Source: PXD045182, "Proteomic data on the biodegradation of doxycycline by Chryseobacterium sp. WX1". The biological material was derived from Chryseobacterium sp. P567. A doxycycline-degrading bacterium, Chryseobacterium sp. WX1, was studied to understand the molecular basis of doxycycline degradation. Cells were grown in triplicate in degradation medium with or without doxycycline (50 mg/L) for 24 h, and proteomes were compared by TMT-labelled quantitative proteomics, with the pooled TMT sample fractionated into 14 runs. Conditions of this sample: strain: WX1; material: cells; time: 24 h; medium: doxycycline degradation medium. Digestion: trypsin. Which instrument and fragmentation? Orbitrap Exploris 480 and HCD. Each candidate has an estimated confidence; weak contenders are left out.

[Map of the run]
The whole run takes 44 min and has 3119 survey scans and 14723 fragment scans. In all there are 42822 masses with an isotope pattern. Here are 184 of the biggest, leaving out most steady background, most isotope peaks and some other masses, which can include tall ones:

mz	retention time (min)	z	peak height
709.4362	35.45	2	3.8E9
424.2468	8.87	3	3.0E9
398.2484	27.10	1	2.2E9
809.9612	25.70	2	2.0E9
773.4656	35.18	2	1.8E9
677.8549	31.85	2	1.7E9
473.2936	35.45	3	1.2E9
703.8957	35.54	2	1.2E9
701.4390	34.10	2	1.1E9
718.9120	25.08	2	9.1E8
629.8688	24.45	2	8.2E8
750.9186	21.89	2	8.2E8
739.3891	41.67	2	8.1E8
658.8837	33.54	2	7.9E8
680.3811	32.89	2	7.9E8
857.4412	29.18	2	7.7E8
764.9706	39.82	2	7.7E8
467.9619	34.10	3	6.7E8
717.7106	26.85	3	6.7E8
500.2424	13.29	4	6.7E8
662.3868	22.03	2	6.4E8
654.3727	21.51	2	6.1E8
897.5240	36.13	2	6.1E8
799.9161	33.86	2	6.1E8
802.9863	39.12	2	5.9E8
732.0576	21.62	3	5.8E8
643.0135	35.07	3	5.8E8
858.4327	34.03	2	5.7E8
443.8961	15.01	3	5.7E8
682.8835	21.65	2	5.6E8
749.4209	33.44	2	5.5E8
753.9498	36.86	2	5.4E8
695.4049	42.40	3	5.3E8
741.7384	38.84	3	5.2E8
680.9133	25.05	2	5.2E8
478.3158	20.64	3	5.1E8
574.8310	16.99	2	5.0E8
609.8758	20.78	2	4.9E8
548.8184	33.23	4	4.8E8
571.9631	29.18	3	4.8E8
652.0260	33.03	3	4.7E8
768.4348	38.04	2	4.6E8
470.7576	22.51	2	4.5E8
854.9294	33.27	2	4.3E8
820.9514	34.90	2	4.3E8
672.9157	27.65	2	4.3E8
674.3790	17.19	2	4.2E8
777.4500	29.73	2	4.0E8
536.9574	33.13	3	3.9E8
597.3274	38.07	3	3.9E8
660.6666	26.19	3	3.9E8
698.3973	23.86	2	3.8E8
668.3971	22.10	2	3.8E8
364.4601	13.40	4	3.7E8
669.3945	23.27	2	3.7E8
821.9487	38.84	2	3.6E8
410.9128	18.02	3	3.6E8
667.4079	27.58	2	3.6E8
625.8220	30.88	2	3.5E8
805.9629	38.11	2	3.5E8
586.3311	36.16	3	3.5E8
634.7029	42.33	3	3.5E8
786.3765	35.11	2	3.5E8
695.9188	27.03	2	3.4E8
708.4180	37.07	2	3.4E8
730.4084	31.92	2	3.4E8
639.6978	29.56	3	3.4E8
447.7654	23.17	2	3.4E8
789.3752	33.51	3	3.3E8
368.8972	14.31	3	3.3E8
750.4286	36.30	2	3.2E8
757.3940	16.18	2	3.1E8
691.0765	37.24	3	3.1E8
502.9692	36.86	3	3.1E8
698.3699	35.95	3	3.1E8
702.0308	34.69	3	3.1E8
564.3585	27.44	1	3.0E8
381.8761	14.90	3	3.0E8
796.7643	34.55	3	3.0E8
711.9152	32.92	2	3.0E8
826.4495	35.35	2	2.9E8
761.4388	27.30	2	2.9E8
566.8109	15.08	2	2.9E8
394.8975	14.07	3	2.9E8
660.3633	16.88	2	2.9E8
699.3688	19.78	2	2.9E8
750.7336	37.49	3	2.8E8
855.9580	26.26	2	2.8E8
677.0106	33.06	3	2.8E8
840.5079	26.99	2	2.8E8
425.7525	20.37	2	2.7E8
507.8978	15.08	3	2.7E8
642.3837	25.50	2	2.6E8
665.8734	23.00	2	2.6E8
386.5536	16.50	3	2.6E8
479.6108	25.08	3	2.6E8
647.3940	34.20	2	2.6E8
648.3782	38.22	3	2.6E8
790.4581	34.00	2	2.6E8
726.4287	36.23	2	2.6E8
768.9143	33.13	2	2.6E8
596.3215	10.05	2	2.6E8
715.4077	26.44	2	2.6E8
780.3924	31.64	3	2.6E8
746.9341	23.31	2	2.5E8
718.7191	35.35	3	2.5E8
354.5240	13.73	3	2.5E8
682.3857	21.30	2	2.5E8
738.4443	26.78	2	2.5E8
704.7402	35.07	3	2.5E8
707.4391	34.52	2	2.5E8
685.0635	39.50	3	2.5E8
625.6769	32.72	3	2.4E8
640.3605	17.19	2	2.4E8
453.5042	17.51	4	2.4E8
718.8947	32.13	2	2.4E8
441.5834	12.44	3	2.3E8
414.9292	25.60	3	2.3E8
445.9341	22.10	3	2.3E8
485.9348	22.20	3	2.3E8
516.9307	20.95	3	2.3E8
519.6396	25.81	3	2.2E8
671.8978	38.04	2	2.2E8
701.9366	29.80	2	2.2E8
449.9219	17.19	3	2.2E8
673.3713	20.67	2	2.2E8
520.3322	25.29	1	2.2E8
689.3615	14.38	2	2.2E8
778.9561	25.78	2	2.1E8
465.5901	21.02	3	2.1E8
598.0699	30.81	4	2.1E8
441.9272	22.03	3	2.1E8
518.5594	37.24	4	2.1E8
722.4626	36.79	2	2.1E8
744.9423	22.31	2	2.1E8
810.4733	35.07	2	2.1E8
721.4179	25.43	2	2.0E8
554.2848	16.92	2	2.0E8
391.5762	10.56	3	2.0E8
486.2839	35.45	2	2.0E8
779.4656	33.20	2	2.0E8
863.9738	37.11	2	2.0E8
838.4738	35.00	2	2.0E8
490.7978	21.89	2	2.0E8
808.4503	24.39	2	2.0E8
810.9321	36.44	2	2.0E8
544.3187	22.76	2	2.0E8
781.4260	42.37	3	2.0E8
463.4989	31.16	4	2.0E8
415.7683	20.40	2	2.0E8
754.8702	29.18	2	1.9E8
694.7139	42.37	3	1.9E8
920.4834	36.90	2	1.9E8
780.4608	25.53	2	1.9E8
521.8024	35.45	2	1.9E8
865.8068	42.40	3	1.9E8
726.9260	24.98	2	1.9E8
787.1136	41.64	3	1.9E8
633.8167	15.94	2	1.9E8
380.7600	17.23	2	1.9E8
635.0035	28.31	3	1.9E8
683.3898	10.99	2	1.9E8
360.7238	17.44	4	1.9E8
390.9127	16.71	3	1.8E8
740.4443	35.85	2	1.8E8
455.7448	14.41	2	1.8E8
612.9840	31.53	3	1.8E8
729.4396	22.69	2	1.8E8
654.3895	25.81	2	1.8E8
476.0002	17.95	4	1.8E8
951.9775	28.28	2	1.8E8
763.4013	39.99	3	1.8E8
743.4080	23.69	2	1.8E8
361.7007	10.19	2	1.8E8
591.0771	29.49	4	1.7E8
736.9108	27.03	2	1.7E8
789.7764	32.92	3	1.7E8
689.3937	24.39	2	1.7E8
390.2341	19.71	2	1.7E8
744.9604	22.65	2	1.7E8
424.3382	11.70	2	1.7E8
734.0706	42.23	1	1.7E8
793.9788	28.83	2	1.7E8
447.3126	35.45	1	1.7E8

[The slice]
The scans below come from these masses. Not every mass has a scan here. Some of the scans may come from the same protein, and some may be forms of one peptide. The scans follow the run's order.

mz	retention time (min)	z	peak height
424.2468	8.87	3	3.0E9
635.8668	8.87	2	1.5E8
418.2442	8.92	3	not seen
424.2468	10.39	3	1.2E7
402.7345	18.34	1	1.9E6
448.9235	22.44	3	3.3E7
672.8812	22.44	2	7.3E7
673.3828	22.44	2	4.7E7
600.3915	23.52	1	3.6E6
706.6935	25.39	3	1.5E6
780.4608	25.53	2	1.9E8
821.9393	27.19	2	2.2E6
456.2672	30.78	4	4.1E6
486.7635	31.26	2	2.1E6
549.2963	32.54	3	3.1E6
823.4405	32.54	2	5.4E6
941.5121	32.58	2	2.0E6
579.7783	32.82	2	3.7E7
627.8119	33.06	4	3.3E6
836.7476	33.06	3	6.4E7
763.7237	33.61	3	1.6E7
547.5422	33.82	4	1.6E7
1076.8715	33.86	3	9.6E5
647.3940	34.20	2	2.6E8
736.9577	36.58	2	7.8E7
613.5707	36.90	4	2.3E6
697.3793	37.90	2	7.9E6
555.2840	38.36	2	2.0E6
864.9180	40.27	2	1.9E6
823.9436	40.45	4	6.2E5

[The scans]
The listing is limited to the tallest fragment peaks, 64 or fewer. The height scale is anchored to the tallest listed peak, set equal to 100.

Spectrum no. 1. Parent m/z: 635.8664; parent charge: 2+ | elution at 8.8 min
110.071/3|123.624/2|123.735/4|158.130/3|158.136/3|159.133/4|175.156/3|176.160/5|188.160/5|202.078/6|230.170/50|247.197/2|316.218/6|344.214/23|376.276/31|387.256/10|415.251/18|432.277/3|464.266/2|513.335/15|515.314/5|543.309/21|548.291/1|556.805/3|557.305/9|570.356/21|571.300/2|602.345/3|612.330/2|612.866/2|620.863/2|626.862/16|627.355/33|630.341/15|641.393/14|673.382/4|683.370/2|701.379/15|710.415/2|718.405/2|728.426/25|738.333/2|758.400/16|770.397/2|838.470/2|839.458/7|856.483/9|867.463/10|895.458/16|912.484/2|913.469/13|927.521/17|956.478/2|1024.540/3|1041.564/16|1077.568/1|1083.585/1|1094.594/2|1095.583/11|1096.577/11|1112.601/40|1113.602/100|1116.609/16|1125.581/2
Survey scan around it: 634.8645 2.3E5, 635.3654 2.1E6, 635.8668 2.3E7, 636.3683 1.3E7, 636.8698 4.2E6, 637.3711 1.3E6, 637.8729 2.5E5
Assigned peaks: 230.170 = intact tag, 627.355 = p-NH3 2+, 376.276 = y1, 728.426 = y5, 344.214 = b1, 543.309 = b3, 570.356 = y3, 415.251 = b2, 927.521 = y7, 895.458 = b7, 758.400 = b6, 626.862 = p-H2O 2+, 513.335 = y2, 630.341 = b4, 701.379 = b5, 641.393 = y4, 867.463 = a7, 387.256 = a2, 856.483 = y6, 839.458 = y6-NH3, 316.218 = a1, 515.314 = a3, 673.382 = a5, 602.345 = a4, 110.071 = immonium H, 838.470 = y6-H2O, 683.370 = b5-H2O, 464.266 = y7 2+, 710.415 = y5-H2O, 612.330 = b4-H2O
Proposed peptide: (+229.16)-NAQSAGHK(+229.16)
Estimated confidence: 99%
Source protein: Small ribosomal subunit protein uS8 (rpsH, A0A1Z3W7J0, Chryseobacterium indologenes)

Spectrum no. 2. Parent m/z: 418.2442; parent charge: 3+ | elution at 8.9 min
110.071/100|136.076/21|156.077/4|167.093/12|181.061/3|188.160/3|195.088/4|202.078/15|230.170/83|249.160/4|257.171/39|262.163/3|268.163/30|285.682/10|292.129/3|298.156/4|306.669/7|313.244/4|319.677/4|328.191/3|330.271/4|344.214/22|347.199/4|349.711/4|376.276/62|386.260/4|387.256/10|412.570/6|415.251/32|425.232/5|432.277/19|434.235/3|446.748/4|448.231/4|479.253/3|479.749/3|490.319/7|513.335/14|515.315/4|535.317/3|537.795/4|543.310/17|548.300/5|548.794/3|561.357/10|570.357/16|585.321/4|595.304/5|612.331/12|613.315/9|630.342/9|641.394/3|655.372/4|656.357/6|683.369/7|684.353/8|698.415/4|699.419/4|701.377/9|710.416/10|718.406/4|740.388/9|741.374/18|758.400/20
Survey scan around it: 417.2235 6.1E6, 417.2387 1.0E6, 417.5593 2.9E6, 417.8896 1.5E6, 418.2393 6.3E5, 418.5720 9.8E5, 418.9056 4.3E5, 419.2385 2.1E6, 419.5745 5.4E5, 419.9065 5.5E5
Compared with scan 1, the neutral mass is about 18.01 Da lighter. The peaks in common include that scan's b1, b2, b3, y1, y2, y3 and y4. Moved by the same mass: scan 1's b4 to 612.331, b5 to 683.369, b6 to 740.388, y5 to 710.416.
Assigned peaks: 110.071 = immonium H, 230.170 = intact tag, 376.276 = y1, 257.171 = y2 2+, 415.251 = b2, 344.214 = b1, 543.310 = b3, 570.357 = y3, 513.335 = y2, 612.331 = b4, 167.093 = GH-CO internal, 387.256 = a2, 285.682 = y3 2+, 710.416 = y5, 740.388 = b6, 683.369 = b5, 412.570 = p-NH3 3+, 595.304 = b4-NH3, 347.199 = y5-NH3 2+, 446.748 = y7-NH3 2+, 195.088 = GH internal, 515.315 = a3, 655.372 = a5, 641.394 = y4
Proposed peptide: (+229.16)-NAQS(-18.01)AGHK(+229.16)
Estimated confidence: 90%
Source protein: Small ribosomal subunit protein uS8 (rpsH, A0A1Z3W7J0, Chryseobacterium indologenes)

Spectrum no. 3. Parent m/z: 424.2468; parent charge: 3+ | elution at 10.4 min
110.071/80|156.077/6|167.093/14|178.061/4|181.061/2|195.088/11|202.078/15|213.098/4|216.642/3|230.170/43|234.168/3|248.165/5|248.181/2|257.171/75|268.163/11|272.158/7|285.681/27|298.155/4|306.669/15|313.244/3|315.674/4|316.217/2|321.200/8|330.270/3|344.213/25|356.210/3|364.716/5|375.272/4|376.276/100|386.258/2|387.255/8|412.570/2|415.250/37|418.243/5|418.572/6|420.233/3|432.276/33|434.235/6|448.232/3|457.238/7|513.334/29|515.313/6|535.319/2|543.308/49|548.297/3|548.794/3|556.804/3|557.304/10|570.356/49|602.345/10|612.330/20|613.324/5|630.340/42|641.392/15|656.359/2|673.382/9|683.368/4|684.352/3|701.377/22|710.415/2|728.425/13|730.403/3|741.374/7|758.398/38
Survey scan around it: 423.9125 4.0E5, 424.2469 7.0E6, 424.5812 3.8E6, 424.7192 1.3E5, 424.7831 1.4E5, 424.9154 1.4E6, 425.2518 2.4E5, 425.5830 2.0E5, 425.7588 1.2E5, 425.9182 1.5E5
The same neutral mass as scan 1, in a different charge state, but 2 min later. Shared peaks include scan 1's b4, b5, b6, y1, y2, y3, y4 and y5.
Assigned peaks: 376.276 = y1, 110.071 = immonium H, 257.171 = y2 2+, 570.356 = y3, 543.308 = b3, 230.170 = intact tag, 630.340 = b4, 758.398 = b6, 415.250 = b2, 513.334 = y2, 285.681 = y3 2+, 344.213 = b1, 701.377 = b5, 612.330 = b4-H2O, 641.392 = y4, 167.093 = GH-CO internal, 728.425 = y5, 195.088 = GH internal, 602.345 = a4, 673.382 = a5, 387.255 = a2, 321.200 = y4 2+, 741.374 = b6-NH3, 515.313 = a3, 418.572 = p-NH3 3+, 364.716 = y5 2+, 418.243 = p-H2O 3+, 683.368 = b5-H2O, 448.232 = b7 2+, 420.233 = y6-NH3 2+, 730.403 = a6, 684.352 = b5-NH3, 316.217 = a1, 710.415 = y5-H2O
Proposed peptide: (+229.16)-NAQSAGHK(+229.16)
Estimated confidence: 99%
Source protein: Small ribosomal subunit protein uS8 (rpsH, A0A1Z3W7J0, Chryseobacterium indologenes)

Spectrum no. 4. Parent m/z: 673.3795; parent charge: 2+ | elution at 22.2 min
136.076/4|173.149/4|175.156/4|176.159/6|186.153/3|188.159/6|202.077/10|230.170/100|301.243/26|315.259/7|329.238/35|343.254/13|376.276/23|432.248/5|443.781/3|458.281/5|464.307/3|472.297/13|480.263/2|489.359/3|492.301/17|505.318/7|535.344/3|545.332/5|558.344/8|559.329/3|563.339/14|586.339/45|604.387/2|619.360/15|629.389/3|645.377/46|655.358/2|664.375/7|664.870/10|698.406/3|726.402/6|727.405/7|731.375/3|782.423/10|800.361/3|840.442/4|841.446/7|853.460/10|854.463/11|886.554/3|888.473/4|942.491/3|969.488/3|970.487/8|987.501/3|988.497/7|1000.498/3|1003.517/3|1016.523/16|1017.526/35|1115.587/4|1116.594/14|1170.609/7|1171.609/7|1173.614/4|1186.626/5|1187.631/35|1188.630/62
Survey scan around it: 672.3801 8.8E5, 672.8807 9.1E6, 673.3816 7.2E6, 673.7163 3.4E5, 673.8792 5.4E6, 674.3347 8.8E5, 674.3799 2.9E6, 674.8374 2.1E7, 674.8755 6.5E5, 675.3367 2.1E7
Assigned peaks: 230.170 = intact tag, 1017.526 = y6 13C, 329.238 = b1, 301.243 = a1, 376.276 = y1, 492.301 = b2, 1016.523 = y6, 619.360 = y3, 563.339 = b3, 854.463 = y5 13C, 782.423 = y4, 853.460 = y5, 970.487 = b6 13C, 505.318 = y2, 727.405 = b4 13C, 841.446 = b5 13C, 726.402 = b4, 545.332 = b3-H2O, 136.076 = immonium Y, 840.442 = b5, 969.488 = b6, 464.307 = a2, 535.344 = a3, 698.406 = a4
Proposed peptide: (+229.16)-VYAYNEK(+229.16) picked at isotope +1
Estimated confidence: 90%
Source protein: DNA gyrase subunit B (gyrB, A0A411DLW2, Chryseobacterium indologenes)

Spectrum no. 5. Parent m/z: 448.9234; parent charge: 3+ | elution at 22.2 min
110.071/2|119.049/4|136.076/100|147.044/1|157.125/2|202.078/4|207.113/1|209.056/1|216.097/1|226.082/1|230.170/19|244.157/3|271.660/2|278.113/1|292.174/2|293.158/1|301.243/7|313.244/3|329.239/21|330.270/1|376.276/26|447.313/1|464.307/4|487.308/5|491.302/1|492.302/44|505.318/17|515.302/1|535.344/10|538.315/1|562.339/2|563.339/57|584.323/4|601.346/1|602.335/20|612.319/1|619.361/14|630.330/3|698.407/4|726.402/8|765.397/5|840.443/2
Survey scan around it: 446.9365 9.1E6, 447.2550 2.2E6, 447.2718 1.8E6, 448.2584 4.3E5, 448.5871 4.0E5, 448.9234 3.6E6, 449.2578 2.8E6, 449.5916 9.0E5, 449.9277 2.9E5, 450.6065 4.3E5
Assigned peaks: 136.076 = immonium Y, 563.339 = b3, 492.302 = b2, 376.276 = y1, 329.239 = b1, 602.335 = y3-NH3, 230.170 = intact tag, 505.318 = y2, 619.361 = y3, 535.344 = a3, 726.402 = b4, 301.243 = a1, 487.308 = y2-H2O, 765.397 = y4-NH3, 464.307 = a2, 698.407 = a4, 244.157 = y2-H2O 2+, 840.443 = b5, 601.346 = y3-H2O, 278.113 = YN internal
Proposed peptide: (+229.16)-VYAYNEK(+229.16)
Estimated confidence: 90%
Source protein: DNA gyrase subunit B (gyrB, A0A411DLW2, Chryseobacterium indologenes)

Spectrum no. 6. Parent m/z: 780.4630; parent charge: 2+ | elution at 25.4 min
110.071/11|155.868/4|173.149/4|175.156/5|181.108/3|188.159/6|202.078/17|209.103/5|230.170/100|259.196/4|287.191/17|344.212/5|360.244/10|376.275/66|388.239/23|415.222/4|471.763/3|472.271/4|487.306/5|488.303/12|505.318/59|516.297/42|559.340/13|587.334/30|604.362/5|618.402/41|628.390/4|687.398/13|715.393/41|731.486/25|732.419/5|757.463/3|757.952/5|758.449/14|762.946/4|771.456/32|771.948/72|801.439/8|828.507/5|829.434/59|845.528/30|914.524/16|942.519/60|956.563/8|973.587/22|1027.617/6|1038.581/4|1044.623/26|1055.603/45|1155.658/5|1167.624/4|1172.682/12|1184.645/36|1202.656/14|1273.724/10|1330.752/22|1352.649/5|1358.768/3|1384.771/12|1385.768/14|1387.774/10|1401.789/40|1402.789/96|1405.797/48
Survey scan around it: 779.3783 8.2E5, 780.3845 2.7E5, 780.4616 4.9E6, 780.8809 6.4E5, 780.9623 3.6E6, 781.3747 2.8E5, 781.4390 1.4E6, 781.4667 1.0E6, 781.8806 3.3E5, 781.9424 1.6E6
Assigned peaks: 230.170 = intact tag, 771.948 = p-NH3 2+, 376.275 = y1, 942.519 = b7, 505.318 = y2, 829.434 = b6, 1055.603 = b8, 516.297 = b3, 715.393 = b5, 618.402 = y3, 1184.645 = b9, 771.456 = p-H2O 2+, 587.334 = b4, 845.528 = y5, 1044.623 = y7, 731.486 = y4, 388.239 = b2, 973.587 = y6, 287.191 = b1, 914.524 = a7, 559.340 = a4, 687.398 = a5, 488.303 = a3, 1172.682 = y8, 1273.724 = y9, 360.244 = a2, 956.563 = y6-NH3, 801.439 = a6, 487.306 = y2-H2O, 828.507 = y5-NH3, 1155.658 = y8-NH3, 1038.581 = b8-NH3, 1167.624 = b9-NH3, 259.196 = a1
Proposed peptide: (+229.16)-GTQAQNLIEK(+229.16)
Estimated confidence: 99%
Source protein: Adenylate kinase (adk, A0A411DQV6, Chryseobacterium indologenes)

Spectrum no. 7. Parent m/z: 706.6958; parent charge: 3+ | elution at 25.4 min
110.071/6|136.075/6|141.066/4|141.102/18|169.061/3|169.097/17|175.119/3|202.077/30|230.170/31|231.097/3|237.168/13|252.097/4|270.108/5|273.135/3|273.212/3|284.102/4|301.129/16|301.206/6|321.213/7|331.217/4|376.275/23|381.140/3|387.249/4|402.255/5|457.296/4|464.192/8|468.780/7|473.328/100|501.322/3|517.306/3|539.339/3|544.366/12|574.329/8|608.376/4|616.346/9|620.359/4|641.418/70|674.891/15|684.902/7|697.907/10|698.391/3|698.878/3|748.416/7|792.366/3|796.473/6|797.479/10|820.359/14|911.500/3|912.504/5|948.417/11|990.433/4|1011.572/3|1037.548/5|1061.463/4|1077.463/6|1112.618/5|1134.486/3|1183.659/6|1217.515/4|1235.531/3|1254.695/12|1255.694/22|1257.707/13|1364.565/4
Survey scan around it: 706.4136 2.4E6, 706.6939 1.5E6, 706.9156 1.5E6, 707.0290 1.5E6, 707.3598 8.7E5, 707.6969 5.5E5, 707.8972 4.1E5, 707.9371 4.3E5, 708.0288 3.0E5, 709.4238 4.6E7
Assigned peaks: 473.328 = y2, 641.418 = y4, 230.170 = intact tag, 376.275 = y1, 141.102 = PA-CO internal, 169.097 = PA internal, 301.129 = b2, 820.359 = b6, 237.168 = y2 2+, 544.366 = y3, 948.417 = b7, 464.192 = b3, 321.213 = y4 2+, 1077.463 = b8, 136.075 = immonium Y, 110.071 = immonium H, 1217.515 = b10-H2O, 1364.565 = b11, 231.097 = TE internal, 273.135 = a2, 1134.486 = b9, 792.366 = a6, 1235.531 = b10
Proposed peptide: YHYNELQEGTEIPAPK(+229.16)
Estimated confidence: 99%
Source protein: 3',5'-cyclic-nucleotide phosphodiesterase (EU348_07400, A0A411DKX1, Chryseobacterium indologenes)

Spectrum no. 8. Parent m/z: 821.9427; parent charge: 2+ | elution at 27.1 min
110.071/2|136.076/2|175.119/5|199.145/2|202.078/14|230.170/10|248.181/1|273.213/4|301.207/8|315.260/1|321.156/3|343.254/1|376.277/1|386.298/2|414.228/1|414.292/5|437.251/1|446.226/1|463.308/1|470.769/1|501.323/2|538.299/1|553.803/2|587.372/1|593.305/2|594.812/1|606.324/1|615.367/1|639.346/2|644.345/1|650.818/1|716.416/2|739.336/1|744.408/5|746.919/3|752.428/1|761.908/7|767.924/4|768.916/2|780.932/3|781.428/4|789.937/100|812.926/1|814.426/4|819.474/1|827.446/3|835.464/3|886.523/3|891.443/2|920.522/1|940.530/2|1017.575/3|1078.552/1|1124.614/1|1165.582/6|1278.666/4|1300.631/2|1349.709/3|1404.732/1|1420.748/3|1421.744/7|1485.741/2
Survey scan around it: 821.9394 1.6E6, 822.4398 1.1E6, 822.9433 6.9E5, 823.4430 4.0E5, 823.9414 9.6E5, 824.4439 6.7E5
Assigned peaks: 789.937 = p-CH4SO 2+, 230.170 = intact tag, 301.207 = b1, 1165.582 = y10-CH4SO, 175.119 = y1, 414.292 = b2, 744.408 = b5, 1278.666 = y11-CH4SO, 273.213 = a1, 835.464 = y7-CH4SO, 321.156 = y2-NH3, 827.446 = b6-CH4SO, 136.076 = immonium Y, 716.416 = a5, 940.530 = b7-CH4SO, 501.323 = b3, 386.298 = a2, 639.346 = y5, 891.443 = b6, 615.367 = b4, 538.299 = y4, 752.428 = y6, 1078.552 = y9-CH4SO, 812.926 = p-H2O 2+, 437.251 = y3, 587.372 = a4
Proposed peptide: (+229.16)-ALSNEM(+15.99)ITTVYR
Estimated confidence: 90%
Source protein: DNA gyrase subunit B (gyrB, A0A411DLW2, Chryseobacterium indologenes)

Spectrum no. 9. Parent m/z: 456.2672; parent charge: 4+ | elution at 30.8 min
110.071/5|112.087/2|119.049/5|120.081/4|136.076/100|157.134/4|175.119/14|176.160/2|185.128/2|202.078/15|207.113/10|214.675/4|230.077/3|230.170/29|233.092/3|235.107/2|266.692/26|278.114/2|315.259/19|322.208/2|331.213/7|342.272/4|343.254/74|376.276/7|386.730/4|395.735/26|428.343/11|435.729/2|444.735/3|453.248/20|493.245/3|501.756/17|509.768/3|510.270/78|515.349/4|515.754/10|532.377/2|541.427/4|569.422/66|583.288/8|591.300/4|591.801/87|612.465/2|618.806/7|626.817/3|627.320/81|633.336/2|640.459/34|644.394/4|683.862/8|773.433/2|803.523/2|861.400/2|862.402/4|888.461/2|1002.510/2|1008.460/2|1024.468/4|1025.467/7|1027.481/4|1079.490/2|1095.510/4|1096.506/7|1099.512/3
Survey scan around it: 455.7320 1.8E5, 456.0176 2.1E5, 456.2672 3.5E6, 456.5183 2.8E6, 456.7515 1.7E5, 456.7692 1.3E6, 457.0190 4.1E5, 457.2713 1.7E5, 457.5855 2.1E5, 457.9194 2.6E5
Assigned peaks: 136.076 = immonium Y, 591.801 = y7 2+, 627.320 = y8 2+, 510.270 = y6 2+, 343.254 = b1, 569.422 = b3, 640.459 = b4, 230.170 = intact tag, 395.735 = y4 2+, 266.692 = y2 2+, 453.248 = y5 2+, 315.259 = a1, 501.756 = y6-NH3 2+, 175.119 = y1, 428.343 = a2, 207.113 = AY-CO internal, 583.288 = y7-NH3 2+, 683.862 = y9 2+, 618.806 = y8-NH3 2+, 331.213 = y3 2+, 515.349 = y2-NH3, 541.427 = a3, 386.730 = y4-H2O 2+, 157.134 = LA-CO internal, 644.394 = y3-NH3, 444.735 = y5-NH3 2+, 230.077 = ND internal, 235.107 = AY internal, 278.114 = YN internal, 1002.510 = y6-NH3, 888.461 = y5-NH3, 773.433 = y4-NH3, 532.377 = y2, 185.128 = LA internal, 612.465 = a4, 112.087 = immonium R-NH3, 322.208 = y3-H2O 2+, 803.523 = b5
Proposed peptide: (+229.16)-IILAYNDEEK(+229.16)R
Estimated confidence: 99%
Source protein: PhoH-like protein (EU348_02480, A0A411DI91, Chryseobacterium indologenes)

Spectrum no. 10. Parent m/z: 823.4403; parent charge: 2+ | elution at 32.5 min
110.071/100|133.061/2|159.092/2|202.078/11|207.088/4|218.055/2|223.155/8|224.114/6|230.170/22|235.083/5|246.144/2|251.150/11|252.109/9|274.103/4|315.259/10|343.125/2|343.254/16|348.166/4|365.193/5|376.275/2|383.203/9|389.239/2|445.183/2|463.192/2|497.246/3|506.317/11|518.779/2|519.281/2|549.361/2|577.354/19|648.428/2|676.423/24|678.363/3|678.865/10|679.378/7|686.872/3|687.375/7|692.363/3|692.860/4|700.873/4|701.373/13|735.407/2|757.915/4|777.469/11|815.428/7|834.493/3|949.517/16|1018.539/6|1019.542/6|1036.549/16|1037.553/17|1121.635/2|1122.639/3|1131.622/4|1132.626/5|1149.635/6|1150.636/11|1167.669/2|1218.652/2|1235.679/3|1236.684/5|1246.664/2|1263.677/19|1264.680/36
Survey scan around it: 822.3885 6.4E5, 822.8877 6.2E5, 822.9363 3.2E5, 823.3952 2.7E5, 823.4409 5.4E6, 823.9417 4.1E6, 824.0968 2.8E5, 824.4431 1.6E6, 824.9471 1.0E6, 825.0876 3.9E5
Assigned peaks: 110.071 = immonium H, 676.423 = b4, 230.170 = intact tag, 577.354 = b3, 1263.677 = b10, 1037.553 = b8 13C, 1036.549 = b8, 343.254 = b1, 949.517 = b7, 251.150 = HL internal, 506.317 = b2, 777.469 = b5, 315.259 = a1, 383.203 = y3, 252.109 = NH internal, 223.155 = HL-CO internal, 224.114 = NH-CO internal, 1149.635 = b9, 1019.542 = b8-H2O 13C, 1018.539 = b8-H2O, 365.193 = y3-H2O, 700.873 = b11 2+, 274.103 = TGD internal, 1131.622 = b9-H2O, 497.246 = y4, 1235.679 = a10, 834.493 = b6, 1122.639 = a9 13C, 692.363 = b11-NH3 2+, 246.144 = y2, 133.061 = y1, 549.361 = a3, 1121.635 = a9, 648.428 = a4
Proposed peptide: (+229.16)-IYAVTGDSLNHLN
Estimated confidence: 99%
Source protein: Ubiquinone-dependent pyruvate dehydrogenase (EU348_13655, A0A411DP70, Chryseobacterium indologenes)

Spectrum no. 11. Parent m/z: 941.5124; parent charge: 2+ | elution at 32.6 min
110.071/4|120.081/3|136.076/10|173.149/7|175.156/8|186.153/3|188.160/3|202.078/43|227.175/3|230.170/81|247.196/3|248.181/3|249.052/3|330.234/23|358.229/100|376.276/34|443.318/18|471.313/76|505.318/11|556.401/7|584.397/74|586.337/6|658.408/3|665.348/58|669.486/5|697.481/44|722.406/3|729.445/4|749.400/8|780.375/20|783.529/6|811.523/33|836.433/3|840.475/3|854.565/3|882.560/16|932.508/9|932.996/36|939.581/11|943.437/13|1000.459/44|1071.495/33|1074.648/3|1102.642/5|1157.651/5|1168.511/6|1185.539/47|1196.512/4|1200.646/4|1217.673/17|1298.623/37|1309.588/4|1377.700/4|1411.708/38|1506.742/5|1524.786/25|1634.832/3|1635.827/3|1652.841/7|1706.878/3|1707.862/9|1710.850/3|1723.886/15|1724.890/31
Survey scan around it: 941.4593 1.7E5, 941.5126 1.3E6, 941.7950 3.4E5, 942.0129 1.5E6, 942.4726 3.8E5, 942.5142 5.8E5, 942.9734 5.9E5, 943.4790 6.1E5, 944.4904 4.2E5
Assigned peaks: 358.229 = b1, 230.170 = intact tag, 471.313 = b2, 584.397 = b3, 665.348 = y3, 1185.539 = y8, 1000.459 = y6, 697.481 = b4, 1411.708 = y10, 1298.623 = y9, 932.996 = p-NH3 2+, 376.276 = y1, 811.523 = b5, 1071.495 = y7, 1524.786 = y11, 330.234 = a1, 780.375 = y4, 443.318 = a2, 1217.673 = b9, 882.560 = b6, 943.437 = y5, 939.581 = b7, 505.318 = y2, 136.076 = immonium Y, 932.508 = p-H2O 2+, 556.401 = a3, 783.529 = a5, 1168.511 = y8-NH3, 1102.642 = b8, 1506.742 = b11, 669.486 = a4, 1377.700 = b10, 1200.646 = b9-NH3, 854.565 = a6, 227.175 = IL internal, 1074.648 = a8
Proposed peptide: (+229.16)-QILLNAGYDC(+57.02)EK(+229.16)
Estimated confidence: 99%
Source protein: Protein glutaminase domain-containing protein (EU348_08955, A0A411DLS3, Chryseobacterium indologenes)

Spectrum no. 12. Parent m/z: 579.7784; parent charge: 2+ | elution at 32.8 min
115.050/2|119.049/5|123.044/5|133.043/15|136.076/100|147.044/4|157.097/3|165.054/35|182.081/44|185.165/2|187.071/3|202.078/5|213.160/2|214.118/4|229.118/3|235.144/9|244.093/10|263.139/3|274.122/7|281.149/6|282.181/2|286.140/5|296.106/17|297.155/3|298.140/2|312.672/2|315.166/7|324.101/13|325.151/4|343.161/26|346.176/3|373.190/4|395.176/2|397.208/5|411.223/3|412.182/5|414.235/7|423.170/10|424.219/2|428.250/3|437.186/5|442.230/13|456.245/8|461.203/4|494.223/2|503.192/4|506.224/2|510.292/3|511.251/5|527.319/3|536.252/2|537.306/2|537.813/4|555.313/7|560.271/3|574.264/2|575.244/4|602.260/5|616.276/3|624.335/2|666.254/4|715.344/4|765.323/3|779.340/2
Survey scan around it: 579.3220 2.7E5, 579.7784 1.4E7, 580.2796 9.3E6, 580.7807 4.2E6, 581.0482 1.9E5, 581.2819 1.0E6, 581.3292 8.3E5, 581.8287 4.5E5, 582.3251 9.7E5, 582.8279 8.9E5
Assigned peaks: 136.076 = immonium Y, 182.081 = y1, 343.161 = b4, 296.106 = C(+57.02)Y-CO internal, 133.043 = immonium C(cam), 442.230 = b5, 324.101 = C(+57.02)Y internal, 423.170 = C(+57.02)YV internal, 244.093 = GGE internal, 315.166 = a4, 274.122 = IC(+57.02) internal, 555.313 = b6, 414.235 = a5, 281.149 = y2, 437.186 = IC(+57.02)Y internal, 286.140 = GEV internal, 715.344 = b7, 325.151 = b4-H2O, 373.190 = VIC(+57.02) internal, 214.118 = b3, 263.139 = y2-H2O, 157.097 = b2, 527.319 = a6, 229.118 = EV internal, 187.071 = GE internal, 424.219 = b5-H2O, 213.160 = VI internal, 115.050 = GG internal, 536.252 = VIC(+57.02)Y internal, 537.306 = b6-H2O, 185.165 = VI-CO internal
Proposed peptide: VGGEVIC(+57.02)YVY
Estimated confidence: 99%
Source protein: Small ribosomal subunit protein uS8 (rpsH, A0A1Z3W7J0, Chryseobacterium indologenes)

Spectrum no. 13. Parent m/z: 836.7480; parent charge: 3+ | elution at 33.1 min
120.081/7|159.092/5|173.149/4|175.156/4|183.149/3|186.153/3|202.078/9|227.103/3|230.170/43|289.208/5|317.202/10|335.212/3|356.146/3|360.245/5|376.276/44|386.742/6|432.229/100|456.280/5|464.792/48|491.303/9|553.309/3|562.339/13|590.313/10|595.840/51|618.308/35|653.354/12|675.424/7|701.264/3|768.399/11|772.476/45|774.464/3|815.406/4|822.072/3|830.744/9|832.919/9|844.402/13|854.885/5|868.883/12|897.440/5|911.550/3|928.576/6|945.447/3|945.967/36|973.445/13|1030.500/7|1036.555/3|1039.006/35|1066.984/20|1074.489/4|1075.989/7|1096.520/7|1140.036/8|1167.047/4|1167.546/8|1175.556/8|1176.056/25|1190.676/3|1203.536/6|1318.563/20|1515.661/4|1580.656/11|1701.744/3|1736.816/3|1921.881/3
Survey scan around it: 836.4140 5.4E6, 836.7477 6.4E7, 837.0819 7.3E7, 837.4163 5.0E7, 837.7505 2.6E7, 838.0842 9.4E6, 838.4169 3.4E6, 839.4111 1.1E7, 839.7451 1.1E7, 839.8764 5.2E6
Assigned peaks: 432.229 = b2, 595.840 = y8 2+, 464.792 = y6 2+, 772.476 = y5, 376.276 = y1, 230.170 = intact tag, 945.967 = y14 2+, 1039.006 = y15 2+, 618.308 = b3, 1318.563 = b9, 1066.984 = b16 2+, 844.402 = b5, 562.339 = y3, 973.445 = b6, 868.883 = b12 2+, 653.354 = y9 2+, 768.399 = y11 2+, 1580.656 = b11, 317.202 = b1, 590.313 = a3, 830.744 = p-H2O 3+, 832.919 = y12 2+, 491.303 = y2, 120.081 = immonium F, 675.424 = y4, 1030.500 = y15-NH3 2+, 1096.520 = y16 2+, 928.576 = y6, 386.742 = y5 2+, 1203.536 = b8, 289.208 = a1, 159.092 = immonium W, 456.280 = y6-NH3 2+, 897.440 = y13 2+, 1074.489 = b7, 1190.676 = y8, 356.146 = PEE internal, 911.550 = y6-NH3, 701.264 = PEETED internal, 227.103 = PE internal, 945.447 = a6
Proposed peptide: (+229.16)-SDWPEETEDFDRPLADK(+229.16)
Estimated confidence: 99%
Source protein: Phosphohistidine phosphatase (EU348_14085, A0A411DPG1, Chryseobacterium indologenes)

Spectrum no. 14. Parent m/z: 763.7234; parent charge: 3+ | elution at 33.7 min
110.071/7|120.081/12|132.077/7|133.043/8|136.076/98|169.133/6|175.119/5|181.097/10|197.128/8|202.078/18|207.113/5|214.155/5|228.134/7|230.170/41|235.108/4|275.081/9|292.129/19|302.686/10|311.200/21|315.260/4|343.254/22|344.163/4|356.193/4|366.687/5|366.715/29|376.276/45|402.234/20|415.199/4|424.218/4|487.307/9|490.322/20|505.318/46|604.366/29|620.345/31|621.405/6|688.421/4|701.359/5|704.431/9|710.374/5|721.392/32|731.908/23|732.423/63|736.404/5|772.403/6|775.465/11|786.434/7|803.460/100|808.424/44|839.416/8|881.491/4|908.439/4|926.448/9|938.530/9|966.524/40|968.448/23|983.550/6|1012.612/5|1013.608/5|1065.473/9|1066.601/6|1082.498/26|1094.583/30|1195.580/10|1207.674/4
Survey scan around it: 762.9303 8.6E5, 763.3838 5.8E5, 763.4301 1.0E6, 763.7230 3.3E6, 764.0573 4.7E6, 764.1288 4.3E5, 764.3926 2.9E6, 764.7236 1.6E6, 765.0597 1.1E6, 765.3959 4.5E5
Assigned peaks: 803.460 = b5, 136.076 = immonium Y, 732.423 = b4, 505.318 = y2, 376.276 = y1, 808.424 = y5, 230.170 = intact tag, 966.524 = b6, 721.392 = y4, 620.345 = y3, 1094.583 = b7, 604.366 = b3, 1082.498 = y7, 968.448 = y6, 343.254 = b1, 490.322 = b2, 292.129 = YQ internal, 120.081 = immonium F, 775.465 = a5, 1195.580 = y8, 275.081 = NC(+57.02) internal, 704.431 = a4, 1065.473 = y7-NH3, 487.307 = y2-H2O, 938.530 = a6, 133.043 = immonium C(cam), 228.134 = LN internal, 786.434 = b5-NH3, 207.113 = AY-CO internal, 235.108 = AY internal, 315.260 = a1, 356.193 = QLN internal, 1207.674 = b8
Proposed peptide: (+229.16)-IFNQAYQLNC(+57.02)STDEK(+229.16)
Estimated confidence: 99%
Source protein: Phosphohistidine phosphatase (EU348_14085, A0A411DPG1, Chryseobacterium indologenes)

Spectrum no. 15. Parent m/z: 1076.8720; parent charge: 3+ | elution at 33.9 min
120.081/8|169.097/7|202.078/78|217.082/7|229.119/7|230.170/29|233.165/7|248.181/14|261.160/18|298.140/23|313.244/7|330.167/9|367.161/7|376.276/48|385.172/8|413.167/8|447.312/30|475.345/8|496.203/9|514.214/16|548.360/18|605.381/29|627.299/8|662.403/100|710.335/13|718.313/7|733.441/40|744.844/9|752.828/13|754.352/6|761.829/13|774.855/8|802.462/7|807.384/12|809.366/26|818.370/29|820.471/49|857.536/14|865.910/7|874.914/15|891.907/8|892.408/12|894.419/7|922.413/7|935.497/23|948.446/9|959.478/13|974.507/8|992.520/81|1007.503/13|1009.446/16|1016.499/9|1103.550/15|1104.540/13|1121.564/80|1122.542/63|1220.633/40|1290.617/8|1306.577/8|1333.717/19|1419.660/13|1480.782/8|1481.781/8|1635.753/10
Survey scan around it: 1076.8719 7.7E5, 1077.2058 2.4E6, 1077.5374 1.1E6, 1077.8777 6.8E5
Assigned peaks: 662.403 = y5, 992.520 = y9, 1121.564 = y10, 820.471 = y7, 376.276 = y1, 1220.633 = y11, 733.441 = y6, 447.312 = y2, 818.370 = b13 2+, 230.170 = intact tag, 605.381 = y4, 809.366 = b13-H2O 2+, 935.497 = y8, 298.140 = b3-H2O, 1333.717 = y12, 261.160 = IF internal, 548.360 = y3, 514.214 = PAESE internal, 874.914 = b14 2+, 1103.550 = y10-H2O, 710.335 = b11 2+, 1419.660 = b11, 1007.503 = b7, 744.844 = b12-H2O 2+, 330.167 = SEI internal, 948.446 = b15 2+, 1481.781 = y13 13C, 385.172 = PAES internal, 1290.617 = b10, 120.081 = immonium F, 413.167 = DPAE internal, 974.507 = y9-H2O, 627.299 = PAESEI internal, 1480.782 = y13, 802.462 = y7-H2O, 169.097 = PA internal, 233.165 = IF-CO internal, 865.910 = b14-H2O 2+, 217.082 = ES internal, 229.119 = VE internal
Proposed peptide: LSDC(+57.02)SSK(+229.16)DPAESEIFLVEGDSAGGTAK(+229.16)
Estimated confidence: 65%
Close rivals: LSDC(+57.02)SSK(+229.16)DPAESELFLVEGDSAGGTAK(+229.16) [30%]
Mass alone cannot separate the I and L versions.
Source protein: DNA gyrase subunit B (gyrB, A0A411DLW2, Chryseobacterium indologenes)

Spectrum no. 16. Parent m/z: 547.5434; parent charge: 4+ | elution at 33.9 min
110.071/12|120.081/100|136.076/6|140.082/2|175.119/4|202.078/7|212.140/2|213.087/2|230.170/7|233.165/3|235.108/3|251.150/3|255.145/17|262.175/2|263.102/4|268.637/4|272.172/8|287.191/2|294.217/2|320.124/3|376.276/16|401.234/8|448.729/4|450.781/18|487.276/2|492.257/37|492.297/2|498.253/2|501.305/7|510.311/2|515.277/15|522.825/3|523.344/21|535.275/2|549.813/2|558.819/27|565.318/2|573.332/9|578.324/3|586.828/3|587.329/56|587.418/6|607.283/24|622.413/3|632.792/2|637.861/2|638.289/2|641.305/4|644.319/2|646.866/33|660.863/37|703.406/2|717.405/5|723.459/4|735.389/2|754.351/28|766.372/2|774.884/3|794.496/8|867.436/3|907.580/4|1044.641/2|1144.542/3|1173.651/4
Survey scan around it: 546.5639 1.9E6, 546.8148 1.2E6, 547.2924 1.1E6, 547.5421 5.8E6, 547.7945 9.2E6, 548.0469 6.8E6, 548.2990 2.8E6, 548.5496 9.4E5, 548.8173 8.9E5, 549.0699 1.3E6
Assigned peaks: 120.081 = immonium F, 587.329 = b7 2+, 660.863 = b8 2+, 492.257 = y4, 754.351 = y6, 558.819 = b6 2+, 607.283 = y5, 450.781 = b4 2+, 255.145 = y2-NH3, 272.172 = y2, 230.170 = intact tag, 501.305 = b5 2+, 136.076 = immonium Y, 717.405 = b9 2+, 175.119 = y1, 263.102 = FD internal, 1173.651 = b7, 867.436 = y7, 578.324 = b7-H2O 2+, 320.124 = N(+0.98)GF internal, 235.108 = FD-CO internal, 294.217 = b1 2+, 492.297 = b5-H2O 2+, 549.813 = b6-H2O 2+
Proposed peptide: (+229.16)-K(+229.16)PTN(+0.98)TN(+0.98)GFIFDGYPR
Estimated confidence: 95%
Source protein: Adenylate kinase (adk, A0A411DQV6, Chryseobacterium indologenes)

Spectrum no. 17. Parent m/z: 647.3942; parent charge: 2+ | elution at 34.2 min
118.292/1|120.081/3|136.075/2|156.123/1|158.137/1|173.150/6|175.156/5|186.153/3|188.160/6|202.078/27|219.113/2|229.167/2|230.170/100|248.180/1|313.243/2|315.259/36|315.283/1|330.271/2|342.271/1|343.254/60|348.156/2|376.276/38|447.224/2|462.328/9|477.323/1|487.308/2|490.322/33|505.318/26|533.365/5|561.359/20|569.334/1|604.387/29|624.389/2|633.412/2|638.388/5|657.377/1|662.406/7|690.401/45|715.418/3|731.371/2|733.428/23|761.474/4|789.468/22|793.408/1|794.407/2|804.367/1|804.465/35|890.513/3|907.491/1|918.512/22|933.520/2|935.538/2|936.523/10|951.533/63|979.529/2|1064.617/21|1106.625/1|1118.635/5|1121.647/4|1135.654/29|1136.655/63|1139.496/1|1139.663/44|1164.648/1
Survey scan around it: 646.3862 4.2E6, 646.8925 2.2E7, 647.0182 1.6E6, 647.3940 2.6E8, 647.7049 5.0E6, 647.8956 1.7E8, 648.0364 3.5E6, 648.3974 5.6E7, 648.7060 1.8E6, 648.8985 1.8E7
Assigned peaks: 230.170 = intact tag, 951.533 = y6, 343.254 = b1, 690.401 = b4, 376.276 = y1, 315.259 = a1, 804.465 = y5, 490.322 = b2, 604.387 = y3, 505.318 = y2, 733.428 = y4, 789.468 = b5, 918.512 = b6, 561.359 = b3, 462.328 = a2, 662.406 = a4, 638.388 = p-H2O 2+, 533.365 = a3, 761.474 = a5, 715.418 = y4-H2O, 890.513 = a6, 120.081 = immonium F, 219.113 = FA internal, 348.156 = FAE internal, 487.308 = y2-H2O, 933.520 = y6-H2O, 447.224 = FAEV internal
Proposed peptide: (+229.16)-LFAEVEK(+229.16)
Estimated confidence: 80%
Close rivals: (+229.16)-IFAEVEK(+229.16) [15%]
Mass alone cannot separate the I and L versions.
Source protein: Adenylate kinase (adk, A0A411DQV6, Chryseobacterium indologenes)

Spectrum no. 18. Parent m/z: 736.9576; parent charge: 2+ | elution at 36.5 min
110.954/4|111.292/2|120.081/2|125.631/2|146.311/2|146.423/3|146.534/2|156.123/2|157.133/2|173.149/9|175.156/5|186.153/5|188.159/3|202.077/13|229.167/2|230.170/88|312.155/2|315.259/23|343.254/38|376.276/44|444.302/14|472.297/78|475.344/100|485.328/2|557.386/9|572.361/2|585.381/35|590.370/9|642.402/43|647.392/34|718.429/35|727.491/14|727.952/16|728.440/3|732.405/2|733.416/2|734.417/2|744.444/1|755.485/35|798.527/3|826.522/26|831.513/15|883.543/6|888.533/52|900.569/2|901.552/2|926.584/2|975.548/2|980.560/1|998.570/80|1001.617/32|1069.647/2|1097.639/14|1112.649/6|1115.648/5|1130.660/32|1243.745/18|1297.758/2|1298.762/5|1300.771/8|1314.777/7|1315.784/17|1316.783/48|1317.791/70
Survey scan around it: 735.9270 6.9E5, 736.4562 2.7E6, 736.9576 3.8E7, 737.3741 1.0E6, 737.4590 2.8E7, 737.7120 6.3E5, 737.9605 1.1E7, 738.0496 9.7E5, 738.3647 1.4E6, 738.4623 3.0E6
Assigned peaks: 475.344 = y2, 230.170 = intact tag, 998.570 = b8, 472.297 = b2, 888.533 = y7, 376.276 = y1, 642.402 = b4, 343.254 = b1, 718.429 = y5, 585.381 = b3, 755.485 = b5, 647.392 = y4, 1001.617 = y8, 1130.660 = y9, 826.522 = b6, 315.259 = a1, 727.952 = p-H2O 2+, 831.513 = y6, 444.302 = a2, 727.491 = a5, 1097.639 = b9, 557.386 = a3, 590.370 = y3, 883.543 = b7, 1112.649 = y9-H2O, 728.440 = p-NH3 2+, 798.527 = a6, 1069.647 = a9, 572.361 = y3-H2O, 980.560 = b8-H2O
Proposed peptide: (+229.16)-LELGLAGDVK(+229.16)
Estimated confidence: 99%
Source protein: a variant or close relative of Ubiquinone-dependent pyruvate dehydrogenase (EU348_13655, A0A411DP70, Chryseobacterium indologenes)

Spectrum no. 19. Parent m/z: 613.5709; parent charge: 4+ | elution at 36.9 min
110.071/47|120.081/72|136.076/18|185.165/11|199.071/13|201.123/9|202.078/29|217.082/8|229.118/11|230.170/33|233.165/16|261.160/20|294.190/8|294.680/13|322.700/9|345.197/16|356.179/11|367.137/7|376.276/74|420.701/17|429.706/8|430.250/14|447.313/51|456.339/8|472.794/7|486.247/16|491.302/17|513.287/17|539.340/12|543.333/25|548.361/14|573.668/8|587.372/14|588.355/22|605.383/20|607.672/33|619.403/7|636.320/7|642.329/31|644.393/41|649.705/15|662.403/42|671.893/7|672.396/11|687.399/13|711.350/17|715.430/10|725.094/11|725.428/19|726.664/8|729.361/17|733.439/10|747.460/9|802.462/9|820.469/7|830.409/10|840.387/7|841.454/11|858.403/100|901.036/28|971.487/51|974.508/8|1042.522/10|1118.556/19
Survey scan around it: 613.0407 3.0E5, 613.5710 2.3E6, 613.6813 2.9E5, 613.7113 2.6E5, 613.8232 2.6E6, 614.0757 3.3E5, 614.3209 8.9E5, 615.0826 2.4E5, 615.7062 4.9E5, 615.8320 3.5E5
Assigned peaks: 858.403 = b6, 376.276 = y1, 120.081 = immonium F, 447.313 = y2, 971.487 = b7, 662.403 = y5, 644.393 = y5-H2O, 230.170 = intact tag, 642.329 = b4, 588.355 = y4-NH3, 605.383 = y4, 261.160 = IF internal, 1118.556 = b8, 513.287 = b3, 729.361 = b5, 711.350 = b5-H2O, 233.165 = IF-CO internal, 345.197 = b1, 548.361 = y3, 587.372 = y4-H2O, 199.071 = ES-H2O internal, 294.680 = y4-NH3 2+, 229.118 = VE internal, 830.409 = a6, 715.430 = y6-H2O, 733.439 = y6, 802.462 = y7-H2O, 322.700 = y5-H2O 2+, 201.123 = VE-CO internal, 217.082 = ES internal, 294.190 = y4-H2O 2+, 974.508 = y9-H2O, 840.387 = b6-H2O, 820.469 = y7
Proposed peptide: (+229.16)-DPAESEIFLVEGDSAGGTAK(+229.16)
Estimated confidence: 50%
Close rivals: (+229.16)-DPAESELFLVEGDSAGGTAK(+229.16) [50%]
Mass alone cannot separate the I and L versions.
Source protein: DNA gyrase subunit B (gyrB, A0A411DLW2, Chryseobacterium indologenes)

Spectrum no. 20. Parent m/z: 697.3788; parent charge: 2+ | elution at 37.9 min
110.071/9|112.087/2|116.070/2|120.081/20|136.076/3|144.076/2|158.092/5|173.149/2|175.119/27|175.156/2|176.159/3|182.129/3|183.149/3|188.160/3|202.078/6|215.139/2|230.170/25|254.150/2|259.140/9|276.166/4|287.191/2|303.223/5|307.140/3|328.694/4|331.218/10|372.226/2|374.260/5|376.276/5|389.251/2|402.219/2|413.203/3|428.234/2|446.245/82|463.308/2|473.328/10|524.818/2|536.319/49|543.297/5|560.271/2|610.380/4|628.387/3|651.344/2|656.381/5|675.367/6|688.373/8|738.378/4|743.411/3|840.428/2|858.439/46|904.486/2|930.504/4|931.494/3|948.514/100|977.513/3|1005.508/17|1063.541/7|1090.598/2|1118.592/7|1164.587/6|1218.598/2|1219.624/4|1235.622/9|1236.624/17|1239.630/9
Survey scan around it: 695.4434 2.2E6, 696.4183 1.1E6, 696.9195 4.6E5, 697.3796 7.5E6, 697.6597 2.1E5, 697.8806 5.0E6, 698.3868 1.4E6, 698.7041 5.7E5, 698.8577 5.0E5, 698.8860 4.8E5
Assigned peaks: 948.514 = y8, 446.245 = b2, 536.319 = y4, 858.439 = b6, 175.119 = y1, 230.170 = intact tag, 120.081 = immonium F, 1005.508 = b7, 331.218 = b1, 259.140 = y2-NH3, 688.373 = p-H2O 2+, 1063.541 = y9, 1118.592 = b8, 656.381 = b4, 303.223 = a1, 543.297 = b3, 158.092 = y1-NH3, 930.504 = y8-H2O, 738.378 = y6, 276.166 = y2, 743.411 = b5, 931.494 = y8-NH3, 628.387 = a4, 977.513 = a7, 413.203 = DPIS internal, 840.428 = b6-H2O, 372.226 = y3-NH3, 112.087 = immonium R-NH3, 428.234 = b2-H2O, 1090.598 = a8, 389.251 = y3, 560.271 = PISDF internal, 215.139 = LT internal, 651.344 = y5
Proposed peptide: (+229.16)-TDPISDFLTR
Estimated confidence: 99%
Source protein: Small ribosomal subunit protein uS8 (rpsH, A0A1Z3W7J0, Chryseobacterium indologenes)

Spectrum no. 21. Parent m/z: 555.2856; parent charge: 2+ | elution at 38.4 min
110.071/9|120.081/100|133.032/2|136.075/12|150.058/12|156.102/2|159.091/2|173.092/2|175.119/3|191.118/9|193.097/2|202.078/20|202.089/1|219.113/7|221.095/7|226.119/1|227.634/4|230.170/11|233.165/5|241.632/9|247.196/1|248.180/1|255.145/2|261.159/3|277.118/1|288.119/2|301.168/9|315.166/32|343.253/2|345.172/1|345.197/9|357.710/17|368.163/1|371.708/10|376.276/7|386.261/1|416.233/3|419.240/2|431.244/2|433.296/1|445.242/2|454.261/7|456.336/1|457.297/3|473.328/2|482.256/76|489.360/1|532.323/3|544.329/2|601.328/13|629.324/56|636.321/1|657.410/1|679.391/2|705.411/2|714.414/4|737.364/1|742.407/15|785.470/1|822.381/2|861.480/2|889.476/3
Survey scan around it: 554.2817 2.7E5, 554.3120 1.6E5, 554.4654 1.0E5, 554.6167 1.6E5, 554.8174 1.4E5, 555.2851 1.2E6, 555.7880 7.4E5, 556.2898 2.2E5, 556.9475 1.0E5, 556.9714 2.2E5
Assigned peaks: 120.081 = immonium F, 482.256 = b2, 629.324 = b3, 742.407 = b4, 601.328 = a3, 150.058 = y1, 230.170 = intact tag, 371.708 = b4 2+, 110.071 = immonium H, 191.118 = FA-CO internal, 345.197 = b1, 219.113 = FA internal, 221.095 = y2, 454.261 = a2, 233.165 = FI-CO internal, 714.414 = a4, 261.159 = FI internal, 889.476 = b5, 445.242 = b5 2+, 861.480 = a5, 368.163 = y3
Proposed peptide: (+229.16)-DHFIFAM
Estimated confidence: 98%
Source protein: PhoH-like protein (EU348_02480, A0A411DI91, Chryseobacterium indologenes)

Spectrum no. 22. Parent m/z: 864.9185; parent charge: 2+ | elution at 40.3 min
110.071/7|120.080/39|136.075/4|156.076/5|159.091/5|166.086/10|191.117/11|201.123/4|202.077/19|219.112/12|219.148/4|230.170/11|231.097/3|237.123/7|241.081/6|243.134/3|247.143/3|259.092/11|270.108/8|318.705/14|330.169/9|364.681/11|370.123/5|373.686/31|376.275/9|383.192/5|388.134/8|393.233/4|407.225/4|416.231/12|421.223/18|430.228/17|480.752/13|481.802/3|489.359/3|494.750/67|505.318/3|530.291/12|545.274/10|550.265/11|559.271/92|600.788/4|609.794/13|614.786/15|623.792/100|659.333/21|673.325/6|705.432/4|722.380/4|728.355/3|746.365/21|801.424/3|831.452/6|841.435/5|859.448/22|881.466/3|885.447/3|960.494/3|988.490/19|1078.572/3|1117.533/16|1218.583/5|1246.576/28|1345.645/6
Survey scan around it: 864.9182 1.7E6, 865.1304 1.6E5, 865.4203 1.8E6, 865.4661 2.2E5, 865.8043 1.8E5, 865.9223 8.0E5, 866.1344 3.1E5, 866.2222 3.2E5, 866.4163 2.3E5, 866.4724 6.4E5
Assigned peaks: 623.792 = b8 2+, 559.271 = b7 2+, 494.750 = b6 2+, 120.080 = immonium F, 1246.576 = b8, 859.448 = b5, 746.365 = b4, 659.333 = b3, 988.490 = b6, 1117.533 = b7, 614.786 = b8-H2O 2+, 219.112 = y2-H2O, 530.291 = b2, 230.170 = intact tag, 259.092 = EE internal, 550.265 = b7-H2O 2+, 166.086 = y1, 388.134 = EEE internal, 237.123 = y2, 110.071 = immonium H, 1345.645 = b9, 241.081 = EE-H2O internal, 673.325 = b9 2+, 831.452 = a5, 1218.583 = a8, 841.435 = b5-H2O, 370.123 = EEE-H2O internal, 136.075 = immonium Y, 393.233 = b1, 201.123 = SL internal, 219.148 = VF-CO internal, 247.143 = VF internal, 231.097 = EE-CO internal, 728.355 = b4-H2O, 960.494 = a6, 243.134 = LE internal
Proposed peptide: (+229.16)-YHESLEEEVFAF
Estimated confidence: 99%
Source protein: Methylmalonyl-CoA mutase (EU348_02570, A0A411DI95, Chryseobacterium indologenes)

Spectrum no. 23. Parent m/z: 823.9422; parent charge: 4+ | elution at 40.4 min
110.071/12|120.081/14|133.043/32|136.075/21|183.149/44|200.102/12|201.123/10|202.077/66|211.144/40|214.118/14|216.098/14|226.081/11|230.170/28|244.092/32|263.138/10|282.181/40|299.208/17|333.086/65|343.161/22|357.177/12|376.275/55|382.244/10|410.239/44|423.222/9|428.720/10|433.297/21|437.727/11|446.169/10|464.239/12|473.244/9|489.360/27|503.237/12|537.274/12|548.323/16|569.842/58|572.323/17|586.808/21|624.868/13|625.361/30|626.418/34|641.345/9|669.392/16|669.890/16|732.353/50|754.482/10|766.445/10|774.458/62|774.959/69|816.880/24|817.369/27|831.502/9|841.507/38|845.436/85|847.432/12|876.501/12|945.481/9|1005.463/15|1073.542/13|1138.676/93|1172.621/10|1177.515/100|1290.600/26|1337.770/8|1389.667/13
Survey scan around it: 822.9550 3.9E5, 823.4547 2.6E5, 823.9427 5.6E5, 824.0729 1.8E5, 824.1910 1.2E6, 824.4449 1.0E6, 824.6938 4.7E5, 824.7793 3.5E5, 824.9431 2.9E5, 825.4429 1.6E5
Assigned peaks: 1177.515 = b8, 1138.676 = y8, 845.436 = b5, 774.959 = y12 2+ 13C, 333.086 = C(+57.02)GD internal, 774.458 = y12 2+, 569.842 = y8 2+, 376.275 = y1, 732.353 = b4, 183.149 = LP-CO internal, 410.239 = PLAQ internal, 282.181 = PLA internal, 211.144 = LP internal, 841.507 = y5, 626.418 = y3, 244.092 = NE internal, 133.043 = immonium C(cam), 625.361 = y9-NH3 2+, 230.170 = intact tag, 489.360 = y2, 1290.600 = b9, 343.161 = VNE internal, 572.323 = b3, 669.890 = y10 2+ 13C, 669.392 = y10 2+, 1005.463 = b6, 214.118 = VN internal, 216.098 = SQ internal, 624.868 = y9-H2O 2+, 1389.667 = b10, 357.177 = NEL internal, 200.102 = AQ internal, 110.071 = immonium H, 226.081 = NE-H2O internal, 201.123 = TV internal, 754.482 = y4, 446.169 = IC(+57.02)GD internal, 1337.770 = y10
Proposed peptide: (+229.16)-VNEC(+57.02)IC(+57.02)GDIVNELPLAQPTVSQHLK(+229.16)
Estimated confidence: 99%
Source protein: Transcriptional regulator, ArsR family (SAMN05421785_11494, A0A1N7QNS4, Chryseobacterium gambrini)

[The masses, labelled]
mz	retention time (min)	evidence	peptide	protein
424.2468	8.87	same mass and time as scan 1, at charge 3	(+229.16)-NAQSAGHK(+229.16)	rpsH
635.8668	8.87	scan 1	(+229.16)-NAQSAGHK(+229.16)	rpsH
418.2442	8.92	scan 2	(+229.16)-NAQS(-18.01)AGHK(+229.16)	rpsH
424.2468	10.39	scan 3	(+229.16)-NAQSAGHK(+229.16)	rpsH
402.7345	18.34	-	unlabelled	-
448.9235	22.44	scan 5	(+229.16)-VYAYNEK(+229.16)	gyrB
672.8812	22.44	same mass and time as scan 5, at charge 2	(+229.16)-VYAYNEK(+229.16)	gyrB
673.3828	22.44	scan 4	(+229.16)-VYAYNEK(+229.16) picked at isotope +1	gyrB
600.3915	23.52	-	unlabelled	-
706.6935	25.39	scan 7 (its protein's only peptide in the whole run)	YHYNELQEGTEIPAPK(+229.16)	3',5'-cyclic-nucleotide phosphodiesterase (A0A411DKX1) (rests on one peptide)
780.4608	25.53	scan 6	(+229.16)-GTQAQNLIEK(+229.16)	adk
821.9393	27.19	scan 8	(+229.16)-ALSNEM(+15.99)ITTVYR	gyrB
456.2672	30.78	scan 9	(+229.16)-IILAYNDEEK(+229.16)R	PhoH-like protein (A0A411DI91)
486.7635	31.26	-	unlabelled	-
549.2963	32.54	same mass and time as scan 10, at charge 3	(+229.16)-IYAVTGDSLNHLN	Ubiquinone-dependent pyruvate dehydrogenase (A0A411DP70)
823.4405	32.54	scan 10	(+229.16)-IYAVTGDSLNHLN	Ubiquinone-dependent pyruvate dehydrogenase (A0A411DP70)
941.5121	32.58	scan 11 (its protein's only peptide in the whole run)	(+229.16)-QILLNAGYDC(+57.02)EK(+229.16)	Protein glutaminase domain-containing protein (A0A411DLS3) (rests on one peptide)
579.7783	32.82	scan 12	VGGEVIC(+57.02)YVY	rpsH
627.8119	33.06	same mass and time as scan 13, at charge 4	(+229.16)-SDWPEETEDFDRPLADK(+229.16)	Phosphohistidine phosphatase (A0A411DPG1)
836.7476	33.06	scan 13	(+229.16)-SDWPEETEDFDRPLADK(+229.16)	Phosphohistidine phosphatase (A0A411DPG1)
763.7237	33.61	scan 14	(+229.16)-IFNQAYQLNC(+57.02)STDEK(+229.16)	Phosphohistidine phosphatase (A0A411DPG1)
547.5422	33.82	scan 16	(+229.16)-K(+229.16)PTN(+0.98)TN(+0.98)GFIFDGYPR	adk
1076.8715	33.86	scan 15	LSDC(+57.02)SSK(+229.16)DPAESEIFLVEGDSAGGTAK(+229.16) (I or L uncertain)	gyrB
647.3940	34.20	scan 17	(+229.16)-LFAEVEK(+229.16) (I or L uncertain)	adk
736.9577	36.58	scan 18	(+229.16)-LELGLAGDVK(+229.16)	a variant or close relative of Ubiquinone-dependent pyruvate dehydrogenase (A0A411DP70)
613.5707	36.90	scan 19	(+229.16)-DPAESEIFLVEGDSAGGTAK(+229.16) (I or L uncertain)	gyrB
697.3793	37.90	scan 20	(+229.16)-TDPISDFLTR	rpsH
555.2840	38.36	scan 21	(+229.16)-DHFIFAM	PhoH-like protein (A0A411DI91)
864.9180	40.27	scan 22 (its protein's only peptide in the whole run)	(+229.16)-YHESLEEEVFAF	Methylmalonyl-CoA mutase (A0A411DI95) (rests on one peptide)
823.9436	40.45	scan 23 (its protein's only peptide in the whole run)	(+229.16)-VNEC(+57.02)IC(+57.02)GDIVNELPLAQPTVSQHLK(+229.16)	Transcriptional regulator, ArsR family (A0A1N7QNS4) (rests on one peptide)

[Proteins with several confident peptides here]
- Scans 1, 2, 3, 12 and 20: 3 peptides of Small ribosomal subunit protein uS8 (rpsH, A0A1Z3W7J0, Chryseobacterium indologenes). These scans cover residues 3-12, 15-22 and 123-132 of its 132 residues.
- Scans 4, 5, 8, 15 and 19: 4 peptides of DNA gyrase subunit B (gyrB, A0A411DLW2, Chryseobacterium indologenes). These scans cover residues 125-136, 412-438 and 553-559 of its 644 residues.
- Scans 6, 16 and 17: 3 peptides of Adenylate kinase (adk, A0A411DQV6, Chryseobacterium indologenes). These scans cover residues 15-24, 75-89 and 184-190 of its 192 residues.
- Scans 9 and 21: 2 peptides of PhoH-like protein (EU348_02480, A0A411DI91, Chryseobacterium indologenes). These scans cover residues 40-46 and 305-315 of its 319 residues.
- Scans 10 and 18: 2 peptides of Ubiquinone-dependent pyruvate dehydrogenase (EU348_13655, A0A411DP70, Chryseobacterium indologenes) or of its close relatives.
- Scans 13 and 14: 2 peptides of Phosphohistidine phosphatase (EU348_14085, A0A411DPG1, Chryseobacterium indologenes). These scans cover residues 12-28 and 64-78 of its 158 residues.